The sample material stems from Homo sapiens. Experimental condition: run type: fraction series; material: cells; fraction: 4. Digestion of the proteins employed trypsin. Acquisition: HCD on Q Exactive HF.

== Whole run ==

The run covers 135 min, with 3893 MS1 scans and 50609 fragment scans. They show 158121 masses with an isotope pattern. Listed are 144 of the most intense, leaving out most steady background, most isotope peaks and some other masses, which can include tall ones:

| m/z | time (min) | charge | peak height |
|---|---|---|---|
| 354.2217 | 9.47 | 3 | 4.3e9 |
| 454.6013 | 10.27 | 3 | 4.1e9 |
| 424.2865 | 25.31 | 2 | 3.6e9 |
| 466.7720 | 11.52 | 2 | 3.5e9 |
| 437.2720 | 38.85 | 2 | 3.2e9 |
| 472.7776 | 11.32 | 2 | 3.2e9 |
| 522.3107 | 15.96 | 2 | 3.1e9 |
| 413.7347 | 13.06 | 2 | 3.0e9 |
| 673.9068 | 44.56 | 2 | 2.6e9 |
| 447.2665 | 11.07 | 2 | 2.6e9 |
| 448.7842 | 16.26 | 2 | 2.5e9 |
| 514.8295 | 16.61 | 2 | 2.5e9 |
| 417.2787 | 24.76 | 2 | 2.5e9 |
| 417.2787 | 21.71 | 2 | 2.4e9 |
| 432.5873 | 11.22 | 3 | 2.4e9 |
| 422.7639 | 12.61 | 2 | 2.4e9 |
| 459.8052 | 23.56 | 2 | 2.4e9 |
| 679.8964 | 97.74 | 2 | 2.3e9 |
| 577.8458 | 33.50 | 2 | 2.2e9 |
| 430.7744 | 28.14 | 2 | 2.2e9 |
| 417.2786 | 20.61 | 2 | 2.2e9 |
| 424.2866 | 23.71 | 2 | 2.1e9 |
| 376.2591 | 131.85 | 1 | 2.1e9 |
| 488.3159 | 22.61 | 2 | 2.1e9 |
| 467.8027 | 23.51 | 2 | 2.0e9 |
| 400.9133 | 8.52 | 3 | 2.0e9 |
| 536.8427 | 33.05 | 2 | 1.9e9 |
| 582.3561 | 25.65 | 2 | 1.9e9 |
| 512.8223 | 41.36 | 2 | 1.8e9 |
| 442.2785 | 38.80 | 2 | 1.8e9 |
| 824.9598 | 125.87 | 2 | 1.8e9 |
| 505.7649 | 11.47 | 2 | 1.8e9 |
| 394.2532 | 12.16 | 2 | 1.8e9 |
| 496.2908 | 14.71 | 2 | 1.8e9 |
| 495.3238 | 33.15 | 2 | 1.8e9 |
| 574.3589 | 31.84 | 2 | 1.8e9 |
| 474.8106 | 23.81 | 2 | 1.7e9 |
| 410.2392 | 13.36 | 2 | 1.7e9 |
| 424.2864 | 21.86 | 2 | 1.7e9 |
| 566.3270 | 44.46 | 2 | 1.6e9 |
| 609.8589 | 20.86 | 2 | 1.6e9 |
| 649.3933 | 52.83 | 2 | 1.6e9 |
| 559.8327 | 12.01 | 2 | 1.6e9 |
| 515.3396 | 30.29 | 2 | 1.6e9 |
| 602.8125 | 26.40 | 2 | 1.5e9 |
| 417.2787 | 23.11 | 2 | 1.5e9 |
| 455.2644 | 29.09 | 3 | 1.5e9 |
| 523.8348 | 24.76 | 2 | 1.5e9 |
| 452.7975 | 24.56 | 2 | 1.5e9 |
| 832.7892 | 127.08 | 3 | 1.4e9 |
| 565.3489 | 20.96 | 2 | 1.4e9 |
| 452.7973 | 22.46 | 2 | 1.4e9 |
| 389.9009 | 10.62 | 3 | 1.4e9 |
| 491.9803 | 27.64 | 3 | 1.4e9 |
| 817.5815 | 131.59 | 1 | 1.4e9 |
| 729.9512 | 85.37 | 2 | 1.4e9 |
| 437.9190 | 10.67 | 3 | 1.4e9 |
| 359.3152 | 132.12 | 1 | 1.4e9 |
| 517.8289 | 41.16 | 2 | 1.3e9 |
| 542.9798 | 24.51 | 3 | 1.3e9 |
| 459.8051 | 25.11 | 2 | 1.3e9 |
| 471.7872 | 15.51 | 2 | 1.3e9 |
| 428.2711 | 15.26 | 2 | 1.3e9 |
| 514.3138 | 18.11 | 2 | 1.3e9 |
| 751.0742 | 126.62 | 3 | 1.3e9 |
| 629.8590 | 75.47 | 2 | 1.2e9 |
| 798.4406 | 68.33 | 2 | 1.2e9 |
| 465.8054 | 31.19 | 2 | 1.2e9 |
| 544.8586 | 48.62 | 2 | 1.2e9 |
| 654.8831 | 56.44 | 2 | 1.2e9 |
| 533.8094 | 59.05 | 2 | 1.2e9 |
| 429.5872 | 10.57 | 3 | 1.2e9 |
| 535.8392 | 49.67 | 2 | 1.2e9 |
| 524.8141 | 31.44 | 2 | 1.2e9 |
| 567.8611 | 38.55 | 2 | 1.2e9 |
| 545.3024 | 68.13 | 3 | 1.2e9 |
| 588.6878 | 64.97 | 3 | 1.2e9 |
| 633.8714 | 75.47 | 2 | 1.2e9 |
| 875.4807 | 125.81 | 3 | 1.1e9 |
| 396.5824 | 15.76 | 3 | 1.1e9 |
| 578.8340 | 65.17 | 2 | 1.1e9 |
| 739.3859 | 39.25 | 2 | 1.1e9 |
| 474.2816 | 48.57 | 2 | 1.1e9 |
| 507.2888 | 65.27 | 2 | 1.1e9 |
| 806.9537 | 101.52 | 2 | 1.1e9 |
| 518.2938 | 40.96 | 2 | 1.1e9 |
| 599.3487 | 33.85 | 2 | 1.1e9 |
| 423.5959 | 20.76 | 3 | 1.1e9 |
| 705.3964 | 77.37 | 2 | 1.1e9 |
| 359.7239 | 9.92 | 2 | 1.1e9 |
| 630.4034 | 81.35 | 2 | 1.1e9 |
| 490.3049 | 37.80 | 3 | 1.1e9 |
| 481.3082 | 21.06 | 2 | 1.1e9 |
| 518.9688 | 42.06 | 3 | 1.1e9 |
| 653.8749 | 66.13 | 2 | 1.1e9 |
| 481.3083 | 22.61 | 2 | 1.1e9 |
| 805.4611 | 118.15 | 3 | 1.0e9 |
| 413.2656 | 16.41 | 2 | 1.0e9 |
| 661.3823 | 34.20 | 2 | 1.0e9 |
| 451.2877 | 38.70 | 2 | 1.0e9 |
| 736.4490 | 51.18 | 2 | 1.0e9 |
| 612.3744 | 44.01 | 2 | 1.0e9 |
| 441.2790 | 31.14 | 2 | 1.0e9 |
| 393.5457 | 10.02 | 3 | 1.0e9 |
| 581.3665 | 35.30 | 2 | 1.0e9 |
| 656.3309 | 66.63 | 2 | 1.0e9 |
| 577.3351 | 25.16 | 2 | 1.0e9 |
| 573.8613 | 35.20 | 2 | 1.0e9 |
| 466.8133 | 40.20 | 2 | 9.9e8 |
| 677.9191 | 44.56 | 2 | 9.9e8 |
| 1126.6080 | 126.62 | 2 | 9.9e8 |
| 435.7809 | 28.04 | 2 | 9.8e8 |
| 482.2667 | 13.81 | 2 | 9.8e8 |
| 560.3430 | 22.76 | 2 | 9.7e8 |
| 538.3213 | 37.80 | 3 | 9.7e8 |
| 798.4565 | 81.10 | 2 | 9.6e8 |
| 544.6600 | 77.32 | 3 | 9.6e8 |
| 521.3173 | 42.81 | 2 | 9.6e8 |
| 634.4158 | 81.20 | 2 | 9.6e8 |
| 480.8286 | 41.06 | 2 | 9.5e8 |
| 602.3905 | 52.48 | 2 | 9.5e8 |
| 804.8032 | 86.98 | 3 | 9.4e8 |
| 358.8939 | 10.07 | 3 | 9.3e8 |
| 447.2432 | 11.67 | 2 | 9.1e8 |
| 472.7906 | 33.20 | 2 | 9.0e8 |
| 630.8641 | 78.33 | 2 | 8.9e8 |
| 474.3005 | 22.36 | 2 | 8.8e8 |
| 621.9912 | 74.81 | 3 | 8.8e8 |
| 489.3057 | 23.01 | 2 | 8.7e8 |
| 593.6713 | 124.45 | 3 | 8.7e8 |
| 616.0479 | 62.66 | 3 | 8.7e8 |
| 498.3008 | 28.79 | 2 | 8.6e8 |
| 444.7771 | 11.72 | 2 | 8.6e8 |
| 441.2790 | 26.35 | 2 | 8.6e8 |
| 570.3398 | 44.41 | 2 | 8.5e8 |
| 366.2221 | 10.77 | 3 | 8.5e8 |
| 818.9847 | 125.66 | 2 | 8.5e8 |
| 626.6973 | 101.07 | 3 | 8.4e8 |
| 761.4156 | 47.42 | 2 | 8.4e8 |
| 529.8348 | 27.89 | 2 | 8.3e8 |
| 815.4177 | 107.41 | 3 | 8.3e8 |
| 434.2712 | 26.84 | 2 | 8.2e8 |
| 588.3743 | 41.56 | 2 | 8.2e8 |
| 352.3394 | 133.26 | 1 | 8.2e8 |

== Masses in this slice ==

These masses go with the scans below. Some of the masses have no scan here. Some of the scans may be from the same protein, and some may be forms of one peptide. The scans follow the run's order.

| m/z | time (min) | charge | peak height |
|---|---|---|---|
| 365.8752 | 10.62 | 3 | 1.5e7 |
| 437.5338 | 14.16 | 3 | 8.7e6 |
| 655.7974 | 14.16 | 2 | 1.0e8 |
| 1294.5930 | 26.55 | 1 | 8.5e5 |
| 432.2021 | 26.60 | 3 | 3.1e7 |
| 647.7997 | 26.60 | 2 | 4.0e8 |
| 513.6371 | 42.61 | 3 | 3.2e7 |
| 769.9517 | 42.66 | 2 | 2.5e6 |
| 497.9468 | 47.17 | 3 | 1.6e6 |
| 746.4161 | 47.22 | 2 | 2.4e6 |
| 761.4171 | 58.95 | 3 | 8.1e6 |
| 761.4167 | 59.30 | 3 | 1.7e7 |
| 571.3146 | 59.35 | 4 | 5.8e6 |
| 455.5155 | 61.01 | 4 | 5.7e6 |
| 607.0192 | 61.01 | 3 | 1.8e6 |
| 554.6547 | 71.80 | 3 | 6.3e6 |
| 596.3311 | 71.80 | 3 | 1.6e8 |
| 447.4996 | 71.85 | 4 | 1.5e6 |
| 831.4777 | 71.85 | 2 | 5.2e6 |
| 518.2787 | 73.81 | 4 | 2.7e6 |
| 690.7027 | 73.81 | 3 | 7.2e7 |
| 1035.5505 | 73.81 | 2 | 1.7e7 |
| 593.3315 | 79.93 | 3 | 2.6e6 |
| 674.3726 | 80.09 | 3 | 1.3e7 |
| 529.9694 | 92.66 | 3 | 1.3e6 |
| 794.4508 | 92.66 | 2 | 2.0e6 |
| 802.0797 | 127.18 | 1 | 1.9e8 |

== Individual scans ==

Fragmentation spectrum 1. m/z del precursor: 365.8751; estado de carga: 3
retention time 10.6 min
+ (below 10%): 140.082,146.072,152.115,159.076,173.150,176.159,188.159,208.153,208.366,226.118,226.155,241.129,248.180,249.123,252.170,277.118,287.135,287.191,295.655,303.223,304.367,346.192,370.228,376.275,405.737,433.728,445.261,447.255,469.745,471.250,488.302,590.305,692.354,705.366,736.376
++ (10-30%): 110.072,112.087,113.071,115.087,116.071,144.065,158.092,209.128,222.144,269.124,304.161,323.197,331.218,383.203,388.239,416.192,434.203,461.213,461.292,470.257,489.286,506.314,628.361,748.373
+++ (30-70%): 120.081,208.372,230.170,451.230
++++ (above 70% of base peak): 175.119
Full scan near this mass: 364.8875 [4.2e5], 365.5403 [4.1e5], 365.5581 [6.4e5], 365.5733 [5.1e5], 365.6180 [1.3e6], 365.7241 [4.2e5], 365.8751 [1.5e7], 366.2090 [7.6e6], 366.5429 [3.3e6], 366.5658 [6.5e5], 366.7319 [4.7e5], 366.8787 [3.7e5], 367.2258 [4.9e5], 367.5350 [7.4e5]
Rank 1: (+229.16)-TGTRFER
Posterior probability: 0.99
Assigned peaks: y1 = 175.119 | y2 = 304.161 | y3 = 451.230 | y3++ = 226.118 | y6++ = 383.203 | b1 = 331.218 | b2 = 388.239 | b3 = 489.286 | b4++ = 323.197 | y1-NH3 = 158.092 | y2-NH3 = 287.135 | y3-NH3 = 434.203 | y4-NH3 = 590.305 | y4-NH3++ = 295.655 | y6-NH3 = 748.373 | b2-H2O = 370.228 | b4-NH3 = 628.361 | a1 = 303.223 | a3 = 461.292 | int. GT = 159.076 | int. FE-CO = 249.123 | int. FE = 277.118 | immonium R-NH3 = 112.087 | immonium F = 120.081 | intact tag = 230.170

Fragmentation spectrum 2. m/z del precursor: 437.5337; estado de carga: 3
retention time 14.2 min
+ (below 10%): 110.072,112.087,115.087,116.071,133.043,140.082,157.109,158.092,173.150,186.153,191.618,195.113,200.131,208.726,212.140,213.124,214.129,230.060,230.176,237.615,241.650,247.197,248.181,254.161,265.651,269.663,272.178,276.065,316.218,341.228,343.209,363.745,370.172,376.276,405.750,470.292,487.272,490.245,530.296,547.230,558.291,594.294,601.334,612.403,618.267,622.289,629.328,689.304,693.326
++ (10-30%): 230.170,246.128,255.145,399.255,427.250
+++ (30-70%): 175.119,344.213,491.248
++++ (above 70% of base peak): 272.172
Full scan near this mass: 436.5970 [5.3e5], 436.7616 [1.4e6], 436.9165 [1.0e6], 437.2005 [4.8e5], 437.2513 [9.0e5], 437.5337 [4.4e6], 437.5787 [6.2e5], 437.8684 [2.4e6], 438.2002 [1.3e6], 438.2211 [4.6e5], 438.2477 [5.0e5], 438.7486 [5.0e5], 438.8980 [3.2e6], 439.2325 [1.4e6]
Rank 1: (+229.16)-NM(+15.99)MAAC(+57.02)DPR
Posterior probability: 0.99
Assigned peaks: y1 = 175.119 | y2 = 272.172 | y4 = 547.230 | y5 = 618.267 | y6 = 689.304 | b1 = 344.213 | b2 = 491.248 | b3 = 622.289 | b4 = 693.326 | y1-H2O = 157.109 | y1-NH3 = 158.092 | y2-H2O = 254.161 | y2-NH3 = 255.145 | y3-NH3 = 370.172 | b2-CH4SO = 427.250 | b3-CH4SO = 558.291 | b4-CH4SO = 629.328 | a1 = 316.218 | a3 = 594.294 | int. C(+57.02)D = 276.065 | immonium R-NH3 = 112.087 | immonium C(cam) = 133.043 | intact tag = 230.170

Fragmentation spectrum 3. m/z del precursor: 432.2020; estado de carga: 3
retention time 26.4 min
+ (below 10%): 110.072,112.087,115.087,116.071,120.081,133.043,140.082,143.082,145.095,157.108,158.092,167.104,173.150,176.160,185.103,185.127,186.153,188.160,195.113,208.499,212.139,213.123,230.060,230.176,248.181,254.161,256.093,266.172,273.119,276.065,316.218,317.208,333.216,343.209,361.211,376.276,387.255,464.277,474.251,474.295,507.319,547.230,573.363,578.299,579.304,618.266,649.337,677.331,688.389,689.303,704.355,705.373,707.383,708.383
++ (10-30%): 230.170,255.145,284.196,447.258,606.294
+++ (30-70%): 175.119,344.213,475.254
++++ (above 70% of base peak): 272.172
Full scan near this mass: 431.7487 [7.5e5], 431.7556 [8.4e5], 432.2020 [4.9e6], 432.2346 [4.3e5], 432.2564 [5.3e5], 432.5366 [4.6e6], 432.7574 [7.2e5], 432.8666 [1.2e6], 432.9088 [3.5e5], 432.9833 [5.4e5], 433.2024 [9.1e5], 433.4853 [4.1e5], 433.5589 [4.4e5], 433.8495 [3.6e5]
Relative to scan 2, the neutral mass is about 16.00 Da lighter. Recurring here: scan 2's b1, y1, y2, y4, y5 and y6. Shifted by that mass: scan 2's b2 to 475.254, b3 to 606.294, b4 to 677.331.
Rank 1: (+229.16)-NMMAAC(+57.02)DPR
Posterior probability: 0.99
Assigned peaks: y1 = 175.119 | y2 = 272.172 | y4 = 547.230 | y5 = 618.266 | y6 = 689.303 | b1 = 344.213 | b2 = 475.254 | b3 = 606.294 | b4 = 677.331 | y1-H2O = 157.108 | y1-NH3 = 158.092 | y2-H2O = 254.161 | y2-NH3 = 255.145 | a1 = 316.218 | a2 = 447.258 | a3 = 578.299 | a4 = 649.337 | int. AA-CO = 115.087 | int. AA = 143.082 | int. C(+57.02)D = 276.065 | immonium R-NH3 = 112.087 | immonium C(cam) = 133.043 | intact tag = 230.170

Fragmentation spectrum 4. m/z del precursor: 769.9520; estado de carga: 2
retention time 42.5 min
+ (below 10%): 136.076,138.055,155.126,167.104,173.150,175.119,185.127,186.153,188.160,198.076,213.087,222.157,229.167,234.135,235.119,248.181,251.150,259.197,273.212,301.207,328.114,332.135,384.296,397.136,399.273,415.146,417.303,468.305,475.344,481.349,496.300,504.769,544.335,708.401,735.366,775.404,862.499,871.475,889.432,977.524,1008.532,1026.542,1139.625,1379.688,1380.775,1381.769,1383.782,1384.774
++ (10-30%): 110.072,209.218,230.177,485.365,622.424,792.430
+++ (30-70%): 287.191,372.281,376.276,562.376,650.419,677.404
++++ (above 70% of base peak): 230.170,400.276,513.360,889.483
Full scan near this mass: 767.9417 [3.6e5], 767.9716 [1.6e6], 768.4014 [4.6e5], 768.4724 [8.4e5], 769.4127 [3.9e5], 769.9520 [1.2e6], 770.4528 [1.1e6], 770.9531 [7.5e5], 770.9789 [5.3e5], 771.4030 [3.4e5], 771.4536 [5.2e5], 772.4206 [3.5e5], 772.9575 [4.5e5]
Rank 1: (+229.16)-GLIHPDDSVK(+229.16)
Posterior probability: 0.99
Assigned peaks: y1 = 376.276 | y2 = 475.344 | y3 = 562.376 | y4 = 677.404 | y5 = 792.430 | y6 = 889.483 | y7 = 1026.542 | y8 = 1139.625 | b1 = 287.191 | b2 = 400.276 | b3 = 513.360 | b4 = 650.419 | b6 = 862.499 | b7 = 977.524 | y5-NH3 = 775.404 | y6-H2O = 871.475 | y7-H2O = 1008.532 | y7-H2O++ = 504.769 | a1 = 259.197 | a2 = 372.281 | a3 = 485.365 | a4 = 622.424 | int. PD = 213.087 | int. HP = 235.119 | int. IH = 251.150 | int. PDD = 328.114 | int. PDDS = 415.146 | immonium H = 110.072 | intact tag = 230.170

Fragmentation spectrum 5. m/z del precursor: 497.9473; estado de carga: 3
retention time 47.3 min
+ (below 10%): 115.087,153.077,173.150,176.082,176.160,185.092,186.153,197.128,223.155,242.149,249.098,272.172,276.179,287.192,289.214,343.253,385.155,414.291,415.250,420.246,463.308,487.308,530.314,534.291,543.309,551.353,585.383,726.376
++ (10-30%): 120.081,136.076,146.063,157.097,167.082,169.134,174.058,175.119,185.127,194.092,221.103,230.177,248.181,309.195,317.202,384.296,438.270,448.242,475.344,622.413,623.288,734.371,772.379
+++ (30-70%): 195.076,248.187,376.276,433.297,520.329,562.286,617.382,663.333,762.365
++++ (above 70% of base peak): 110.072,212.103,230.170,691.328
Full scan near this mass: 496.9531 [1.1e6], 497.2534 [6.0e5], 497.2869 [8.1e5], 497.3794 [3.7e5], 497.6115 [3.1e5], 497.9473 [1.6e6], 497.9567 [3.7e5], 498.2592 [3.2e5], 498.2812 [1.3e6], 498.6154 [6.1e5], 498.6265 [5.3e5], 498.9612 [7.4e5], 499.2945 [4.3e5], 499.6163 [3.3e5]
Rank 1: (+229.16)-SMNEAIPSGK(+229.16)
Posterior probability: 0.99
Assigned peaks: y1 = 376.276 | y2 = 433.297 | y3 = 520.329 | y4 = 617.382 | y4++ = 309.195 | b1 = 317.202 | b2 = 448.242 | b3 = 562.286 | b4 = 691.328 | b5 = 762.365 | a2 = 420.246 | a3 = 534.291 | a4 = 663.333 | a5 = 734.371 | intact tag = 230.170

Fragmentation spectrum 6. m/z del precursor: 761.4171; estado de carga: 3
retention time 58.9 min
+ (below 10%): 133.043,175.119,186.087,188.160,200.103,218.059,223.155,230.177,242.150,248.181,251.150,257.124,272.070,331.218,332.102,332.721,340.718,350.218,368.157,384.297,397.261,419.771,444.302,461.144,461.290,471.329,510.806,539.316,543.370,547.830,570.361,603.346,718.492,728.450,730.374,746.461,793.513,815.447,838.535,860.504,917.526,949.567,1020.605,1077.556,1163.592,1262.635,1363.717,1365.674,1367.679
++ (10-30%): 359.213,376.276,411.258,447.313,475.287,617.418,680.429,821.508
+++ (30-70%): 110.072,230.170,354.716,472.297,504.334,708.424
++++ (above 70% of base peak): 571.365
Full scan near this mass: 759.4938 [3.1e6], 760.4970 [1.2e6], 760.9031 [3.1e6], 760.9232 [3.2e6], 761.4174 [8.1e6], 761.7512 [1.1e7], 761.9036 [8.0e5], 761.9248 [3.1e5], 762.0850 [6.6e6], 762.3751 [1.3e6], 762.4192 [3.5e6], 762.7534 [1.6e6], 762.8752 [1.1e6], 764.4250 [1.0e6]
Rank 1: (+229.16)-EIVHIQAGQC(+57.02)GNQ(+0.98)IGAK(+229.16)
Posterior probability: 0.45
Lower-ranked matches: (+229.16)-EIVHLQAGQC(+57.02)GNQ(+0.98)IGAK(+229.16) [0.45]; (+229.16)-EIVHIQAGQC(+57.02)GN(+0.98)QIGAK(+229.16) [0.05]
Assigned peaks, assuming the first: y1 = 376.276 | y2 = 447.313 | y3 = 504.334 | y4 = 617.418 | y5 = 746.461 | y6 = 860.504 | y7 = 917.526 | y8 = 1077.556 | y10 = 1262.635 | b1 = 359.213 | b2 = 472.297 | b3 = 571.365 | b4 = 708.424 | b4++ = 354.716 | b5 = 821.508 | b5++ = 411.258 | b6 = 949.567 | b6++ = 475.287 | b7 = 1020.605 | b7++ = 510.806 | b8++ = 539.316 | b9++ = 603.346 | a1 = 331.218 | a2 = 444.302 | a3 = 543.370 | a4 = 680.429 | a5 = 793.513 | int. GQ = 186.087 | int. QA = 200.103 | int. C(+57.02)G = 218.059 | int. HI-CO = 223.155 | int. IQ = 242.150 | int. HI = 251.150 | int. QAG = 257.124 | int. C(+57.02)GN = 332.102 | int. IVH = 350.218 | int. C(+57.02)GNQ(+0.98) = 461.144 | immonium H = 110.072 | immonium C(cam) = 133.043 | intact tag = 230.170

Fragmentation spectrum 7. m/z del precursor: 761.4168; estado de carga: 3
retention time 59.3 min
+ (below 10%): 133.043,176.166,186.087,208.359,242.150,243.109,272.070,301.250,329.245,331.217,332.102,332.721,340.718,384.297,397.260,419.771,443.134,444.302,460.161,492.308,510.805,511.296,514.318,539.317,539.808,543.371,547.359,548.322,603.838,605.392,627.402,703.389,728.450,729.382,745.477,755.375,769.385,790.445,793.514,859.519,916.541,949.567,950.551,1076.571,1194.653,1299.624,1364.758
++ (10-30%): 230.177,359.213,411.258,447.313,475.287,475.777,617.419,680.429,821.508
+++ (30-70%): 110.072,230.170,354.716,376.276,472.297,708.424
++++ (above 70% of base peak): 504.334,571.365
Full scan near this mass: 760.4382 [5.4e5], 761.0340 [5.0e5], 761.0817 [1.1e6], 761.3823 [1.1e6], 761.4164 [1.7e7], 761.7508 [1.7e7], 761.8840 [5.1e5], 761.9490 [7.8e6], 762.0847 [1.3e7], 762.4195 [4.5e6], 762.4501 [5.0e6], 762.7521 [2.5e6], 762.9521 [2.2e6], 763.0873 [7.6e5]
Rank 1: (+229.16)-EIVHIQAGQ(+0.98)C(+57.02)GNQIGAK(+229.16)
Posterior probability: 0.55
Lower-ranked matches: (+229.16)-EIVHIQ(+0.98)AGQC(+57.02)GNQIGAK(+229.16) [0.20]; (+229.16)-EIVHLQ(+0.98)AGQC(+57.02)GNQIGAK(+229.16) [0.20]
Assigned peaks, assuming the first: y1 = 376.276 | y2 = 447.313 | y3 = 504.334 | y4 = 617.419 | y5 = 745.477 | y6 = 859.519 | y7 = 916.541 | y8 = 1076.571 | b1 = 359.213 | b2 = 472.297 | b3 = 571.365 | b4 = 708.424 | b4++ = 354.716 | b5 = 821.508 | b5++ = 411.258 | b6 = 949.567 | b6++ = 475.287 | b7++ = 510.805 | b8++ = 539.317 | b9++ = 603.838 | b12++ = 769.385 | y5-NH3 = 728.450 | a1 = 331.217 | a2 = 444.302 | a3 = 543.371 | a4 = 680.429 | a5 = 793.514 | int. IQ = 242.150 | int. NQ = 243.109 | int. C(+57.02)GN = 332.102 | int. C(+57.02)GNQ = 460.161 | immonium H = 110.072 | immonium C(cam) = 133.043 | intact tag = 230.170

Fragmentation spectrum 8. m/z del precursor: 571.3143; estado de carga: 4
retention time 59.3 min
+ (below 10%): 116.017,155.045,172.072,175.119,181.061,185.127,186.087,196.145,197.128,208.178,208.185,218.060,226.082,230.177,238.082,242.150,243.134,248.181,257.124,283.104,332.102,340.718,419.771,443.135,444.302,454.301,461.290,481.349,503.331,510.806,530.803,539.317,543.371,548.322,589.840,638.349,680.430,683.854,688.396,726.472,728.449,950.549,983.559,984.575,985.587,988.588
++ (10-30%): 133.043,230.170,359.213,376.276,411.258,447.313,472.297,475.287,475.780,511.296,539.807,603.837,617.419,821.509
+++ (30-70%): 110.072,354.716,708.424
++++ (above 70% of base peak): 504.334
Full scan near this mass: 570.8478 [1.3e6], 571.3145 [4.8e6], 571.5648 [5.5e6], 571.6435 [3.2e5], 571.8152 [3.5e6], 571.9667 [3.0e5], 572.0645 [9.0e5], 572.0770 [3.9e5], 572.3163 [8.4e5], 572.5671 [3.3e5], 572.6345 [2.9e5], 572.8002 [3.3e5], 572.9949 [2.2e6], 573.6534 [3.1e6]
Rank 1: (+229.16)-EIVHIQ(+0.98)AGQC(+57.02)GNQIGAK(+229.16)
Posterior probability: 0.45
Lower-ranked matches: (+229.16)-EIVHLQ(+0.98)AGQC(+57.02)GNQIGAK(+229.16) [0.45]; (+229.16)-EIVHIQAGQ(+0.98)C(+57.02)GNQIGAK(+229.16) [0.05]
Assigned peaks, assuming the first: y1 = 376.276 | y2 = 447.313 | y3 = 504.334 | y4 = 617.419 | b1 = 359.213 | b2 = 472.297 | b4 = 708.424 | b4++ = 354.716 | b5 = 821.509 | b5++ = 411.258 | b6 = 950.549 | b6++ = 475.780 | b7++ = 511.296 | b8++ = 539.807 | b9++ = 603.837 | b10++ = 683.854 | y5-NH3 = 728.449 | b8-H2O++ = 530.803 | a2 = 444.302 | a3 = 543.371 | a4 = 680.430 | int. GN = 172.072 | int. GQ = 186.087 | int. C(+57.02)G = 218.060 | int. QI = 242.150 | int. IQ(+0.98) = 243.134 | int. AGQ = 257.124 | int. C(+57.02)GN = 332.102 | immonium H = 110.072 | immonium C(cam) = 133.043 | intact tag = 230.170

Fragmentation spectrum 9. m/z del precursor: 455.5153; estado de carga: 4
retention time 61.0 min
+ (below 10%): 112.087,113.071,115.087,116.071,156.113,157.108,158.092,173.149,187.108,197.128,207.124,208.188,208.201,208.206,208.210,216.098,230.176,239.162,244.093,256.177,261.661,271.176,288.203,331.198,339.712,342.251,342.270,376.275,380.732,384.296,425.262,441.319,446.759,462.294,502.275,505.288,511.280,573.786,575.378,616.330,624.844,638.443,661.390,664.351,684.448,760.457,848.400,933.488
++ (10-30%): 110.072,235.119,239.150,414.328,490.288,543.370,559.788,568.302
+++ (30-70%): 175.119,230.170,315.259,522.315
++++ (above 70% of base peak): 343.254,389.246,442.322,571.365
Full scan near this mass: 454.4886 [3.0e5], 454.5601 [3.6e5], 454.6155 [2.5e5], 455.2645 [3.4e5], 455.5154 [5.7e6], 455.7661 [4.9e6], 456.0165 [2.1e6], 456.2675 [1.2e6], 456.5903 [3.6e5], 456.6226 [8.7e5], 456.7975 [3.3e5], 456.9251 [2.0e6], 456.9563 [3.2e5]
Rank 1: (+229.16)-LVELNEDVRPHIR
Posterior probability: 0.99
Assigned peaks: y1 = 175.119 | y2 = 288.203 | y3 = 425.262 | y4 = 522.315 | y4++ = 261.661 | y5++ = 339.712 | y6++ = 389.246 | y7++ = 446.759 | y8++ = 511.280 | y9++ = 568.302 | y10++ = 624.844 | b1 = 343.254 | b2 = 442.322 | b3 = 571.365 | b4 = 684.448 | y1-H2O = 157.108 | y1-NH3 = 158.092 | y2-NH3 = 271.176 | y4-NH3 = 505.288 | y5-NH3 = 661.390 | y5-NH3++ = 331.198 | y6-NH3 = 760.457 | y6-NH3++ = 380.732 | y8-H2O++ = 502.275 | y9-NH3++ = 559.788 | y10-NH3++ = 616.330 | a1 = 315.259 | a2 = 414.328 | a3 = 543.370 | int. PH-CO = 207.124 | int. NE-CO = 216.098 | int. PH = 235.119 | int. NE = 244.093 | int. VR = 256.177 | int. VRPH = 490.288 | immonium H = 110.072 | immonium R-NH3 = 112.087 | intact tag = 230.170

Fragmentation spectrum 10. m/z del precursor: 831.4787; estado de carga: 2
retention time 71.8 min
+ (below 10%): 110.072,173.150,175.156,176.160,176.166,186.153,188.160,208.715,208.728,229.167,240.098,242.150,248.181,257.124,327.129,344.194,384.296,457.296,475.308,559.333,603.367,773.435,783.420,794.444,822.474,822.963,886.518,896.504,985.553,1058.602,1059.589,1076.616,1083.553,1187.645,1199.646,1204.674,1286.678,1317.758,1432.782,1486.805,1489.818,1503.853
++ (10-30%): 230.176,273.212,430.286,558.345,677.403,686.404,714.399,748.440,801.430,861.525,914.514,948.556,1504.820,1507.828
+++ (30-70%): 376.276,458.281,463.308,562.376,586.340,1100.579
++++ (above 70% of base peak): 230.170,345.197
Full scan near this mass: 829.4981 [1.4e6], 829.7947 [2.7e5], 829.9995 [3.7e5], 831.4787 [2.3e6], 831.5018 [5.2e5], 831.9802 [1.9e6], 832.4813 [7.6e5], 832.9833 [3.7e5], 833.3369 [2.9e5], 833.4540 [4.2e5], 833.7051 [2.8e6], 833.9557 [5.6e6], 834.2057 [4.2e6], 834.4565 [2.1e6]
Rank 1: (+229.16)-DIQQSLADVSK(+229.16)
Posterior probability: 0.99
Assigned peaks: y1 = 376.276 | y2 = 463.308 | y3 = 562.376 | y4 = 677.403 | y5 = 748.440 | y6 = 861.525 | y7 = 948.556 | y8 = 1076.616 | y9 = 1204.674 | y10 = 1317.758 | b1 = 345.197 | b2 = 458.281 | b3 = 586.340 | b4 = 714.399 | b5 = 801.430 | b6 = 914.514 | b7 = 985.553 | b8 = 1100.579 | b9 = 1199.646 | b10 = 1286.678 | y8-H2O = 1058.602 | y8-NH3 = 1059.589 | y9-NH3 = 1187.645 | b5-H2O = 783.420 | b6-H2O = 896.504 | b8-NH3 = 1083.553 | a2 = 430.286 | a3 = 558.345 | a4 = 686.404 | a5 = 773.435 | a6 = 886.518 | p-H2O++ = 822.474 | p-NH3++ = 822.963 | int. IQ = 242.150 | int. QQ = 257.124 | intact tag = 230.170

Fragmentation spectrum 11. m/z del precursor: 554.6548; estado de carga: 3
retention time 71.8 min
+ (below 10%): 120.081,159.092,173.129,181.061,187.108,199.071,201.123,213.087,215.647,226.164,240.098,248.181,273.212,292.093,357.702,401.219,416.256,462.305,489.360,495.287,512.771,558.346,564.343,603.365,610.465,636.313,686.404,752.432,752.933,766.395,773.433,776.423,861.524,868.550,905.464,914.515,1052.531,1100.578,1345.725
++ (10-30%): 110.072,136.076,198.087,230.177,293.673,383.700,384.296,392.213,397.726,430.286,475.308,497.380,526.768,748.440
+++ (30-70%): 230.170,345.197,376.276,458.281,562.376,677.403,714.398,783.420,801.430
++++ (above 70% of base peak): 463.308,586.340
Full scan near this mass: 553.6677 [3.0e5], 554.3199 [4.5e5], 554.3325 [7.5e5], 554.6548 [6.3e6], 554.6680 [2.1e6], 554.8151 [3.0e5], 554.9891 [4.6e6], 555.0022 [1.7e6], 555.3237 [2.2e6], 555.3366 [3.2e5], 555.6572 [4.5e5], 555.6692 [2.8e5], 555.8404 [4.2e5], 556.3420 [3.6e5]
The same neutral mass as scan 10, at another charge and at about the same time. Shared peaks include scan 10's b6, b8, y1, y2, y3, y4, y5 and y6.
Rank 1: (+229.16)-DIQQSLADVSK(+229.16)
Posterior probability: 0.99
Assigned peaks: y1 = 376.276 | y2 = 463.308 | y3 = 562.376 | y4 = 677.403 | y5 = 748.440 | y6 = 861.524 | b1 = 345.197 | b2 = 458.281 | b3 = 586.340 | b4 = 714.398 | b5 = 801.430 | b6 = 914.515 | b8 = 1100.578 | b5-H2O = 783.420 | a2 = 430.286 | a3 = 558.346 | a4 = 686.404 | a5 = 773.433 | int. SL-CO = 173.129 | int. VS = 187.108 | int. SL = 201.123 | intact tag = 230.170

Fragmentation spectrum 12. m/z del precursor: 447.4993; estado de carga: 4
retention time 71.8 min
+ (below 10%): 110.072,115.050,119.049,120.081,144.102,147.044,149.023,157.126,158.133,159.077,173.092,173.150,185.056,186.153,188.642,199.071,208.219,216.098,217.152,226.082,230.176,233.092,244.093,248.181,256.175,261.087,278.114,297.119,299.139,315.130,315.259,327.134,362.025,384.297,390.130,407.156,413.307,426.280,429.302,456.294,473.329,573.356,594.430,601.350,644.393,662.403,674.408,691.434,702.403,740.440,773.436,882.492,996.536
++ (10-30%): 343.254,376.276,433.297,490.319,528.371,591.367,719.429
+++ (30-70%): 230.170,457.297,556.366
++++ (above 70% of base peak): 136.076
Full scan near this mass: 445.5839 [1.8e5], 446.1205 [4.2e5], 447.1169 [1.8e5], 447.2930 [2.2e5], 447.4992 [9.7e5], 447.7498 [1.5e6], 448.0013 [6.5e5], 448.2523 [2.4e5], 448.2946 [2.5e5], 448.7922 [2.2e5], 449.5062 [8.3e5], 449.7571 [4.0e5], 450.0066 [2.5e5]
Rank 1: (+229.16)-INVYYNEATGGK(+229.16)
Posterior probability: 0.99
Assigned peaks: y1 = 376.276 | y1++ = 188.642 | y2 = 433.297 | y2++ = 217.152 | y3 = 490.319 | y4 = 591.367 | y5 = 662.403 | b1 = 343.254 | b2 = 457.297 | b3 = 556.366 | b4 = 719.429 | b5 = 882.492 | b6 = 996.536 | y4-H2O = 573.356 | y5-H2O = 644.393 | y6-H2O = 773.436 | b4-NH3 = 702.403 | a1 = 315.259 | a2 = 429.302 | a3 = 528.371 | a4 = 691.434 | int. GG = 115.050 | int. TG = 159.077 | int. AT = 173.092 | int. TGG = 216.098 | int. NE-H2O = 226.082 | int. NE = 244.093 | int. YN = 278.114 | int. NEA-H2O = 297.119 | int. YY-CO = 299.139 | int. NEA = 315.130 | int. YY = 327.134 | int. YNE = 407.156 | immonium Y = 136.076 | intact tag = 230.170

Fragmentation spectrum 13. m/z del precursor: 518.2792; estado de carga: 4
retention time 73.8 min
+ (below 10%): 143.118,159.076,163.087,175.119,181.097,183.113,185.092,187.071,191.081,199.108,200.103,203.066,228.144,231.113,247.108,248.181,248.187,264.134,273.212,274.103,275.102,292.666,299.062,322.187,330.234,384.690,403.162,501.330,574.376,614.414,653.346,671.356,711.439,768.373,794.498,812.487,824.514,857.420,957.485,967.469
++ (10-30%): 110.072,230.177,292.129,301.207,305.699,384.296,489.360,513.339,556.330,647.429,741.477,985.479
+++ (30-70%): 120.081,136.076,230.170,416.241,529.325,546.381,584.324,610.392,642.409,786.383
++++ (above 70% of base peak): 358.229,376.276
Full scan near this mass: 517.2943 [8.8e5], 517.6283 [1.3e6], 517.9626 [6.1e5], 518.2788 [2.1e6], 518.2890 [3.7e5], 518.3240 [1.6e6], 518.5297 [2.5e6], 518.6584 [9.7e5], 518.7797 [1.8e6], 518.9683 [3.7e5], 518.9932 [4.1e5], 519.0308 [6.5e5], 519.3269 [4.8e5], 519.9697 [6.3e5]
Rank 1: (+229.16)-AGPESDAQYQFTGIK(+229.16)
Posterior probability: 0.99
Assigned peaks: y1 = 376.276 | y2 = 489.360 | y3 = 546.381 | y4 = 647.429 | y5 = 794.498 | b1 = 301.207 | b2 = 358.229 | b4 = 584.324 | b5 = 671.356 | b6 = 786.383 | b7 = 857.420 | b8 = 985.479 | b5-H2O = 653.346 | b6-H2O = 768.373 | b8-H2O = 967.469 | a1 = 273.212 | a2 = 330.234 | a4 = 556.330 | a8 = 957.485 | int. TG = 159.076 | int. DA = 187.071 | int. AQ = 200.103 | int. SD = 203.066 | int. QY-CO = 264.134 | int. SDA = 274.103 | int. QY = 292.129 | immonium F = 120.081 | immonium Y = 136.076 | intact tag = 230.170

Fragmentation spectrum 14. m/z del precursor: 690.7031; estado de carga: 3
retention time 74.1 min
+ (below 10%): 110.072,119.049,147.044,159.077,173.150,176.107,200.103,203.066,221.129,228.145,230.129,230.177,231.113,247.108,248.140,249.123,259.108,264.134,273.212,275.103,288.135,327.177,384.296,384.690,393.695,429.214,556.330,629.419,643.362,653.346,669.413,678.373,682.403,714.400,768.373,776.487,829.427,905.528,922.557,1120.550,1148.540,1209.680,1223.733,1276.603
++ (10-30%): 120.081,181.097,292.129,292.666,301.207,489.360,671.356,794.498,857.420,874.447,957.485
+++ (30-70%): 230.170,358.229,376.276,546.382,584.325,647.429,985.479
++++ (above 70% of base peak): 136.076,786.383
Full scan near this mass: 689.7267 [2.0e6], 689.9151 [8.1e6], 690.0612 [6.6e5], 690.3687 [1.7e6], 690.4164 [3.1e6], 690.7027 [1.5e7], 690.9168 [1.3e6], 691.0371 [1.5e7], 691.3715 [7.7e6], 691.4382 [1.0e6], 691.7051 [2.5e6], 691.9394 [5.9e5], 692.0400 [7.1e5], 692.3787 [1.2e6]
Same neutral mass as scan 13, at another charge and at about the same time. Shared peaks include scan 13's b6, b7, b8, y1, y2, y3, y4 and y5.
Rank 1: (+229.16)-AGPESDAQYQFTGIK(+229.16)
Posterior probability: 0.99
Assigned peaks: y1 = 376.276 | y2 = 489.360 | y3 = 546.382 | y4 = 647.429 | y5 = 794.498 | y6 = 922.557 | b1 = 301.207 | b2 = 358.229 | b4 = 584.325 | b5 = 671.356 | b6 = 786.383 | b7 = 857.420 | b8 = 985.479 | b9 = 1148.540 | b10 = 1276.603 | y4-H2O = 629.419 | y5-H2O = 776.487 | y6-NH3 = 905.528 | b5-H2O = 653.346 | b6-H2O = 768.373 | a1 = 273.212 | a4 = 556.330 | a5 = 643.362 | a7 = 829.427 | a8 = 957.485 | a9 = 1120.550 | int. TG = 159.077 | int. AQ = 200.103 | int. SD = 203.066 | int. FT-CO = 221.129 | int. FT-H2O = 231.113 | int. FT = 249.123 | int. QY-CO = 264.134 | int. QY = 292.129 | immonium F = 120.081 | immonium Y = 136.076 | intact tag = 230.170

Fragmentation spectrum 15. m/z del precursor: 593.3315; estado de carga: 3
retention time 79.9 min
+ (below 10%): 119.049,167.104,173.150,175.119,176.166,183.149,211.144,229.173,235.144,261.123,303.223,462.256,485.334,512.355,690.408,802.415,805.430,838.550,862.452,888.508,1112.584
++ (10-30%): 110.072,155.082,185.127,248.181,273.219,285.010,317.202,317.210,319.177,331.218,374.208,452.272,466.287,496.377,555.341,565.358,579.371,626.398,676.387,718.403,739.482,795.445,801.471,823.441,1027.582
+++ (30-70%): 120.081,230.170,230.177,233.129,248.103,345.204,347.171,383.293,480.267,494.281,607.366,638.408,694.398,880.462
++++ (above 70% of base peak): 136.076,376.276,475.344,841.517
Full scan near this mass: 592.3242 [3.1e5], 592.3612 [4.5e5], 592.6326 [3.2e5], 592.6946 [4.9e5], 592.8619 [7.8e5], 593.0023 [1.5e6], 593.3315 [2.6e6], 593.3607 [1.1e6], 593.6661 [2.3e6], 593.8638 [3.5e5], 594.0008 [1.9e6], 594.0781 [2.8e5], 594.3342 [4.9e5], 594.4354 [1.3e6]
Rank 1: (+229.16)-TYLSEGPYYVK(+229.16)
Posterior probability: 0.99
Assigned peaks: y1 = 376.276 | y2 = 475.344 | y3 = 638.408 | y4 = 801.471 | b1 = 331.218 | b2 = 494.281 | b3 = 607.366 | b4 = 694.398 | b5 = 823.441 | b6 = 880.462 | b4-H2O = 676.387 | b5-H2O = 805.430 | b6-H2O = 862.452 | a1 = 303.223 | a2 = 466.287 | a3 = 579.371 | a5 = 795.445 | int. GP = 155.082 | int. PY-CO = 233.129 | int. PY = 261.123 | immonium Y = 136.076 | intact tag = 230.170

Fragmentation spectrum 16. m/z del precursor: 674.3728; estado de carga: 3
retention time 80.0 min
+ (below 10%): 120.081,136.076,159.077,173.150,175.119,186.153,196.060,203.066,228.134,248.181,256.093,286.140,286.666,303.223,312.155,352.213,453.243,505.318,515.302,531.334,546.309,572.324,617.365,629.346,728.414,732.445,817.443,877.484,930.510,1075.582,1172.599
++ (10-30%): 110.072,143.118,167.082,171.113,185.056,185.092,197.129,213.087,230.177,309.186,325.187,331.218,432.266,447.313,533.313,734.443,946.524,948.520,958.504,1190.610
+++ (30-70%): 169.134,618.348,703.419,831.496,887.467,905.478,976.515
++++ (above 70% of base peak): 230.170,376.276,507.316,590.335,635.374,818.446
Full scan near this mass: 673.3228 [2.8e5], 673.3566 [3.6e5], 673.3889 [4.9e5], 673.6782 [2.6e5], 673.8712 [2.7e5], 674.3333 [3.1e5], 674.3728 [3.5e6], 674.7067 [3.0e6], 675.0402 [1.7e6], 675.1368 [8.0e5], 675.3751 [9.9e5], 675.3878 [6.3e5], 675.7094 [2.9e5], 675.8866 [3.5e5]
Rank 1: (+229.16)-TTTGLDSAVDPVQMK(+229.16)
Posterior probability: 0.99
Assigned peaks: y1 = 376.276 | y2 = 507.316 | y3 = 635.374 | y4 = 734.443 | y5 = 831.496 | y6 = 946.524 | b1 = 331.218 | b2 = 432.266 | b3 = 533.313 | b4 = 590.335 | b5 = 703.419 | b6 = 818.446 | b7 = 905.478 | b8 = 976.515 | b9 = 1075.582 | b10 = 1190.610 | y3-H2O = 617.365 | y3-NH3 = 618.348 | b3-H2O = 515.302 | b4-H2O = 572.324 | b7-H2O = 887.467 | b8-H2O = 958.504 | b10-H2O = 1172.599 | a1 = 303.223 | a3 = 505.318 | a7 = 877.484 | a8 = 948.520 | int. GL-CO = 143.118 | int. TG = 159.077 | int. PV-CO = 169.134 | int. GL = 171.113 | int. DS-H2O = 185.056 | int. DP-CO = 185.092 | int. PV = 197.129 | int. DS = 203.066 | int. DP = 213.087 | int. VQ = 228.134 | int. GLD = 286.140 | int. VDP = 312.155 | int. PVQ = 325.187 | intact tag = 230.170

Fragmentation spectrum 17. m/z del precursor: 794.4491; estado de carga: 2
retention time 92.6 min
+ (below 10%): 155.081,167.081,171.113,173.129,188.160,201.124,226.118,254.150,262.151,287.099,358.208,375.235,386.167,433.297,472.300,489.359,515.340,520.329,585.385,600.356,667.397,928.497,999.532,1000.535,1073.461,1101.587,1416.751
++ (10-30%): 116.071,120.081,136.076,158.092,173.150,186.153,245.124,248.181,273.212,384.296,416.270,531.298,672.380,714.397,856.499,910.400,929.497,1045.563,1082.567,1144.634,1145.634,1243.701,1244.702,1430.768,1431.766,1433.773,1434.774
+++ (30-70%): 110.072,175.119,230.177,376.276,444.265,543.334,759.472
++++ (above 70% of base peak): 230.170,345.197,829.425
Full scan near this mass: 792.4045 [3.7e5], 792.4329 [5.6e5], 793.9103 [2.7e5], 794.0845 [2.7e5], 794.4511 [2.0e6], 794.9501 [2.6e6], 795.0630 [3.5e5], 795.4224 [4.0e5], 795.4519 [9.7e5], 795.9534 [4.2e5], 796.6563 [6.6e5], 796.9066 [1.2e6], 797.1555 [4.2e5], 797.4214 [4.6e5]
Rank 1: (+229.16)-DVVGNDVATILSR
Posterior probability: 0.99
Assigned peaks: y1 = 175.119 | y2 = 262.151 | y3 = 375.235 | y7 = 759.472 | y10 = 1045.563 | y11 = 1144.634 | y12 = 1243.701 | b1 = 345.197 | b2 = 444.265 | b3 = 543.334 | b4 = 600.356 | b5 = 714.397 | b6 = 829.425 | b7 = 928.497 | b8 = 999.532 | y1-NH3 = 158.092 | y2-NH3 = 245.124 | y3-NH3 = 358.208 | b9-H2O = 1082.567 | a2 = 416.270 | a3 = 515.340 | int. VA = 171.113 | int. LS-CO = 173.129 | int. LS = 201.124 | int. GND = 287.099 | int. VGND = 386.167 | intact tag = 230.170 | b7 isotope = 929.497 | b8 isotope = 1000.535 | y11 isotope = 1145.634

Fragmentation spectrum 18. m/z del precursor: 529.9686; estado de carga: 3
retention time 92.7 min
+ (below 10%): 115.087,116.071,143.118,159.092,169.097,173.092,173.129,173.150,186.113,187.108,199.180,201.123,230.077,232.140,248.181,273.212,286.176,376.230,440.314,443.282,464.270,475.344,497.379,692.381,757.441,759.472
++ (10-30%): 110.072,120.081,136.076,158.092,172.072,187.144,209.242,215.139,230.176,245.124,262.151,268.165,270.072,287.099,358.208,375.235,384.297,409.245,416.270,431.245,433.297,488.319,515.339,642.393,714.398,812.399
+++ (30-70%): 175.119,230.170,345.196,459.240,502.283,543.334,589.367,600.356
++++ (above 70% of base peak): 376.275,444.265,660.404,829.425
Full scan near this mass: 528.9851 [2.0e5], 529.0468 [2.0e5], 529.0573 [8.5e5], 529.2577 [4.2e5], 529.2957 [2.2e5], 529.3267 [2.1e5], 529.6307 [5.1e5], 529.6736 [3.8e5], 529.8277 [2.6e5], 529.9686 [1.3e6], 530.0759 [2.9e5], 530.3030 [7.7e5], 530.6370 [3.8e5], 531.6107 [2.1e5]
Same neutral mass as scan 17, at another charge and at about the same time. Shared peaks include that scan's b3, b4, b5, b6, y1, y2, y3 and y7.
Rank 1: (+229.16)-DVVGNDVATILSR
Posterior probability: 0.99
Assigned peaks: y1 = 175.119 | y2 = 262.151 | y3 = 375.235 | y4 = 488.319 | y5 = 589.367 | y6 = 660.404 | y7 = 759.472 | b1 = 345.196 | b2 = 444.265 | b3 = 543.334 | b4 = 600.356 | b5 = 714.398 | b6 = 829.425 | y1-NH3 = 158.092 | y2-NH3 = 245.124 | y3-NH3 = 358.208 | y6-H2O = 642.393 | b6-NH3 = 812.399 | a2 = 416.270 | a3 = 515.339 | int. GN = 172.072 | int. AT = 173.092 | int. LS-CO = 173.129 | int. TI-CO = 187.144 | int. LS = 201.123 | int. TI = 215.139 | int. ND = 230.077 | int. ATI-H2O = 268.165 | int. ATI = 286.176 | int. GND = 287.099 | intact tag = 230.170

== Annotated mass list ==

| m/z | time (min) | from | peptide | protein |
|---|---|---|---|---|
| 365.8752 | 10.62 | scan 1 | (+229.16)-TGTRFER | PSMD5 |
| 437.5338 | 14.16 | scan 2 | (+229.16)-NM(+15.99)MAAC(+57.02)DPR | TUBB4B (or a close relative) |
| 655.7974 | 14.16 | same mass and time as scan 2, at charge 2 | (+229.16)-NM(+15.99)MAAC(+57.02)DPR | TUBB4B (or a close relative) |
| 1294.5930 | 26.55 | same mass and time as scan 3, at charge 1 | (+229.16)-NMMAAC(+57.02)DPR | TUBB4B (or a close relative) |
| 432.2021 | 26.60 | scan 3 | (+229.16)-NMMAAC(+57.02)DPR | TUBB4B (or a close relative) |
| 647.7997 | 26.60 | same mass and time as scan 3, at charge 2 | (+229.16)-NMMAAC(+57.02)DPR | TUBB4B (or a close relative) |
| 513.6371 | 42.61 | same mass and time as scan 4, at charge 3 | (+229.16)-GLIHPDDSVK(+229.16) | PSMD5 |
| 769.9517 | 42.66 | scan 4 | (+229.16)-GLIHPDDSVK(+229.16) | PSMD5 |
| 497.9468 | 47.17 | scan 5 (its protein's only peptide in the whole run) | (+229.16)-SMNEAIPSGK(+229.16) | KIRREL1 (rests on one peptide) |
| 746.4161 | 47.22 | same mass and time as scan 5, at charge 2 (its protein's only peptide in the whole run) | (+229.16)-SMNEAIPSGK(+229.16) | KIRREL1 (rests on one peptide) |
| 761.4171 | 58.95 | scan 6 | (+229.16)-EIVHIQAGQC(+57.02)GNQ(+0.98)IGAK(+229.16) (site uncertain) | TUBB4B (or a close relative) |
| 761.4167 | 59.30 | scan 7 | (+229.16)-EIVHIQAGQ(+0.98)C(+57.02)GNQIGAK(+229.16) (site uncertain) | TUBB4B (or a close relative) |
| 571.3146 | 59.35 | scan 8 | (+229.16)-EIVHIQ(+0.98)AGQC(+57.02)GNQIGAK(+229.16) (site uncertain) | TUBB4B (or a close relative) |
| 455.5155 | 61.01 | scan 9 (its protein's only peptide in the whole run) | (+229.16)-LVELNEDVRPHIR | CTDSPL2 (rests on one peptide) |
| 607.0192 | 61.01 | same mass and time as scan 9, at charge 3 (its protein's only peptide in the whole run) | (+229.16)-LVELNEDVRPHIR | CTDSPL2 (rests on one peptide) |
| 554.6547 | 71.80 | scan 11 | (+229.16)-DIQQSLADVSK(+229.16) | EXOC3 |
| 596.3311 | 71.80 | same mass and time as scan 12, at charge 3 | (+229.16)-INVYYNEATGGK(+229.16) | TUBB4B |
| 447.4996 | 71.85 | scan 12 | (+229.16)-INVYYNEATGGK(+229.16) | TUBB4B |
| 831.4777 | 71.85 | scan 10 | (+229.16)-DIQQSLADVSK(+229.16) | EXOC3 |
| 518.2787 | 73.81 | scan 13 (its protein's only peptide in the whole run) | (+229.16)-AGPESDAQYQFTGIK(+229.16) | ATP5MK (rests on one peptide) |
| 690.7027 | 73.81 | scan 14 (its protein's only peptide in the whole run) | (+229.16)-AGPESDAQYQFTGIK(+229.16) | ATP5MK (rests on one peptide) |
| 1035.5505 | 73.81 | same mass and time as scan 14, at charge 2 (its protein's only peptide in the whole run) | (+229.16)-AGPESDAQYQFTGIK(+229.16) | ATP5MK (rests on one peptide) |
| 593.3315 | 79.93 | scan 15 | (+229.16)-TYLSEGPYYVK(+229.16) | PSMD5 |
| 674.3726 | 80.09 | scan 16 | (+229.16)-TTTGLDSAVDPVQMK(+229.16) | YME1L1 |
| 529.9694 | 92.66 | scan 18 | (+229.16)-DVVGNDVATILSR | WASF2 |
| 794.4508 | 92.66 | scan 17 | (+229.16)-DVVGNDVATILSR | WASF2 |
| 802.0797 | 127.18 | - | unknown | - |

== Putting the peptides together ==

- Scans 1, 4 and 15: 3 peptides of 26S proteasome non-ATPase regulatory subunit 5 (PSMD5, Q16401). These scans cover residues 91-100, 335-341 and 483-493 of its 504 residues.
- Scans 2, 3, 6, 7, 8 and 12: 3 peptides of Tubulin beta-4B chain (TUBB4B, P68371). These scans cover residues 3-19, 47-58 and 298-306 of its 445 residues. 2 of the peptides could also come from a close relative.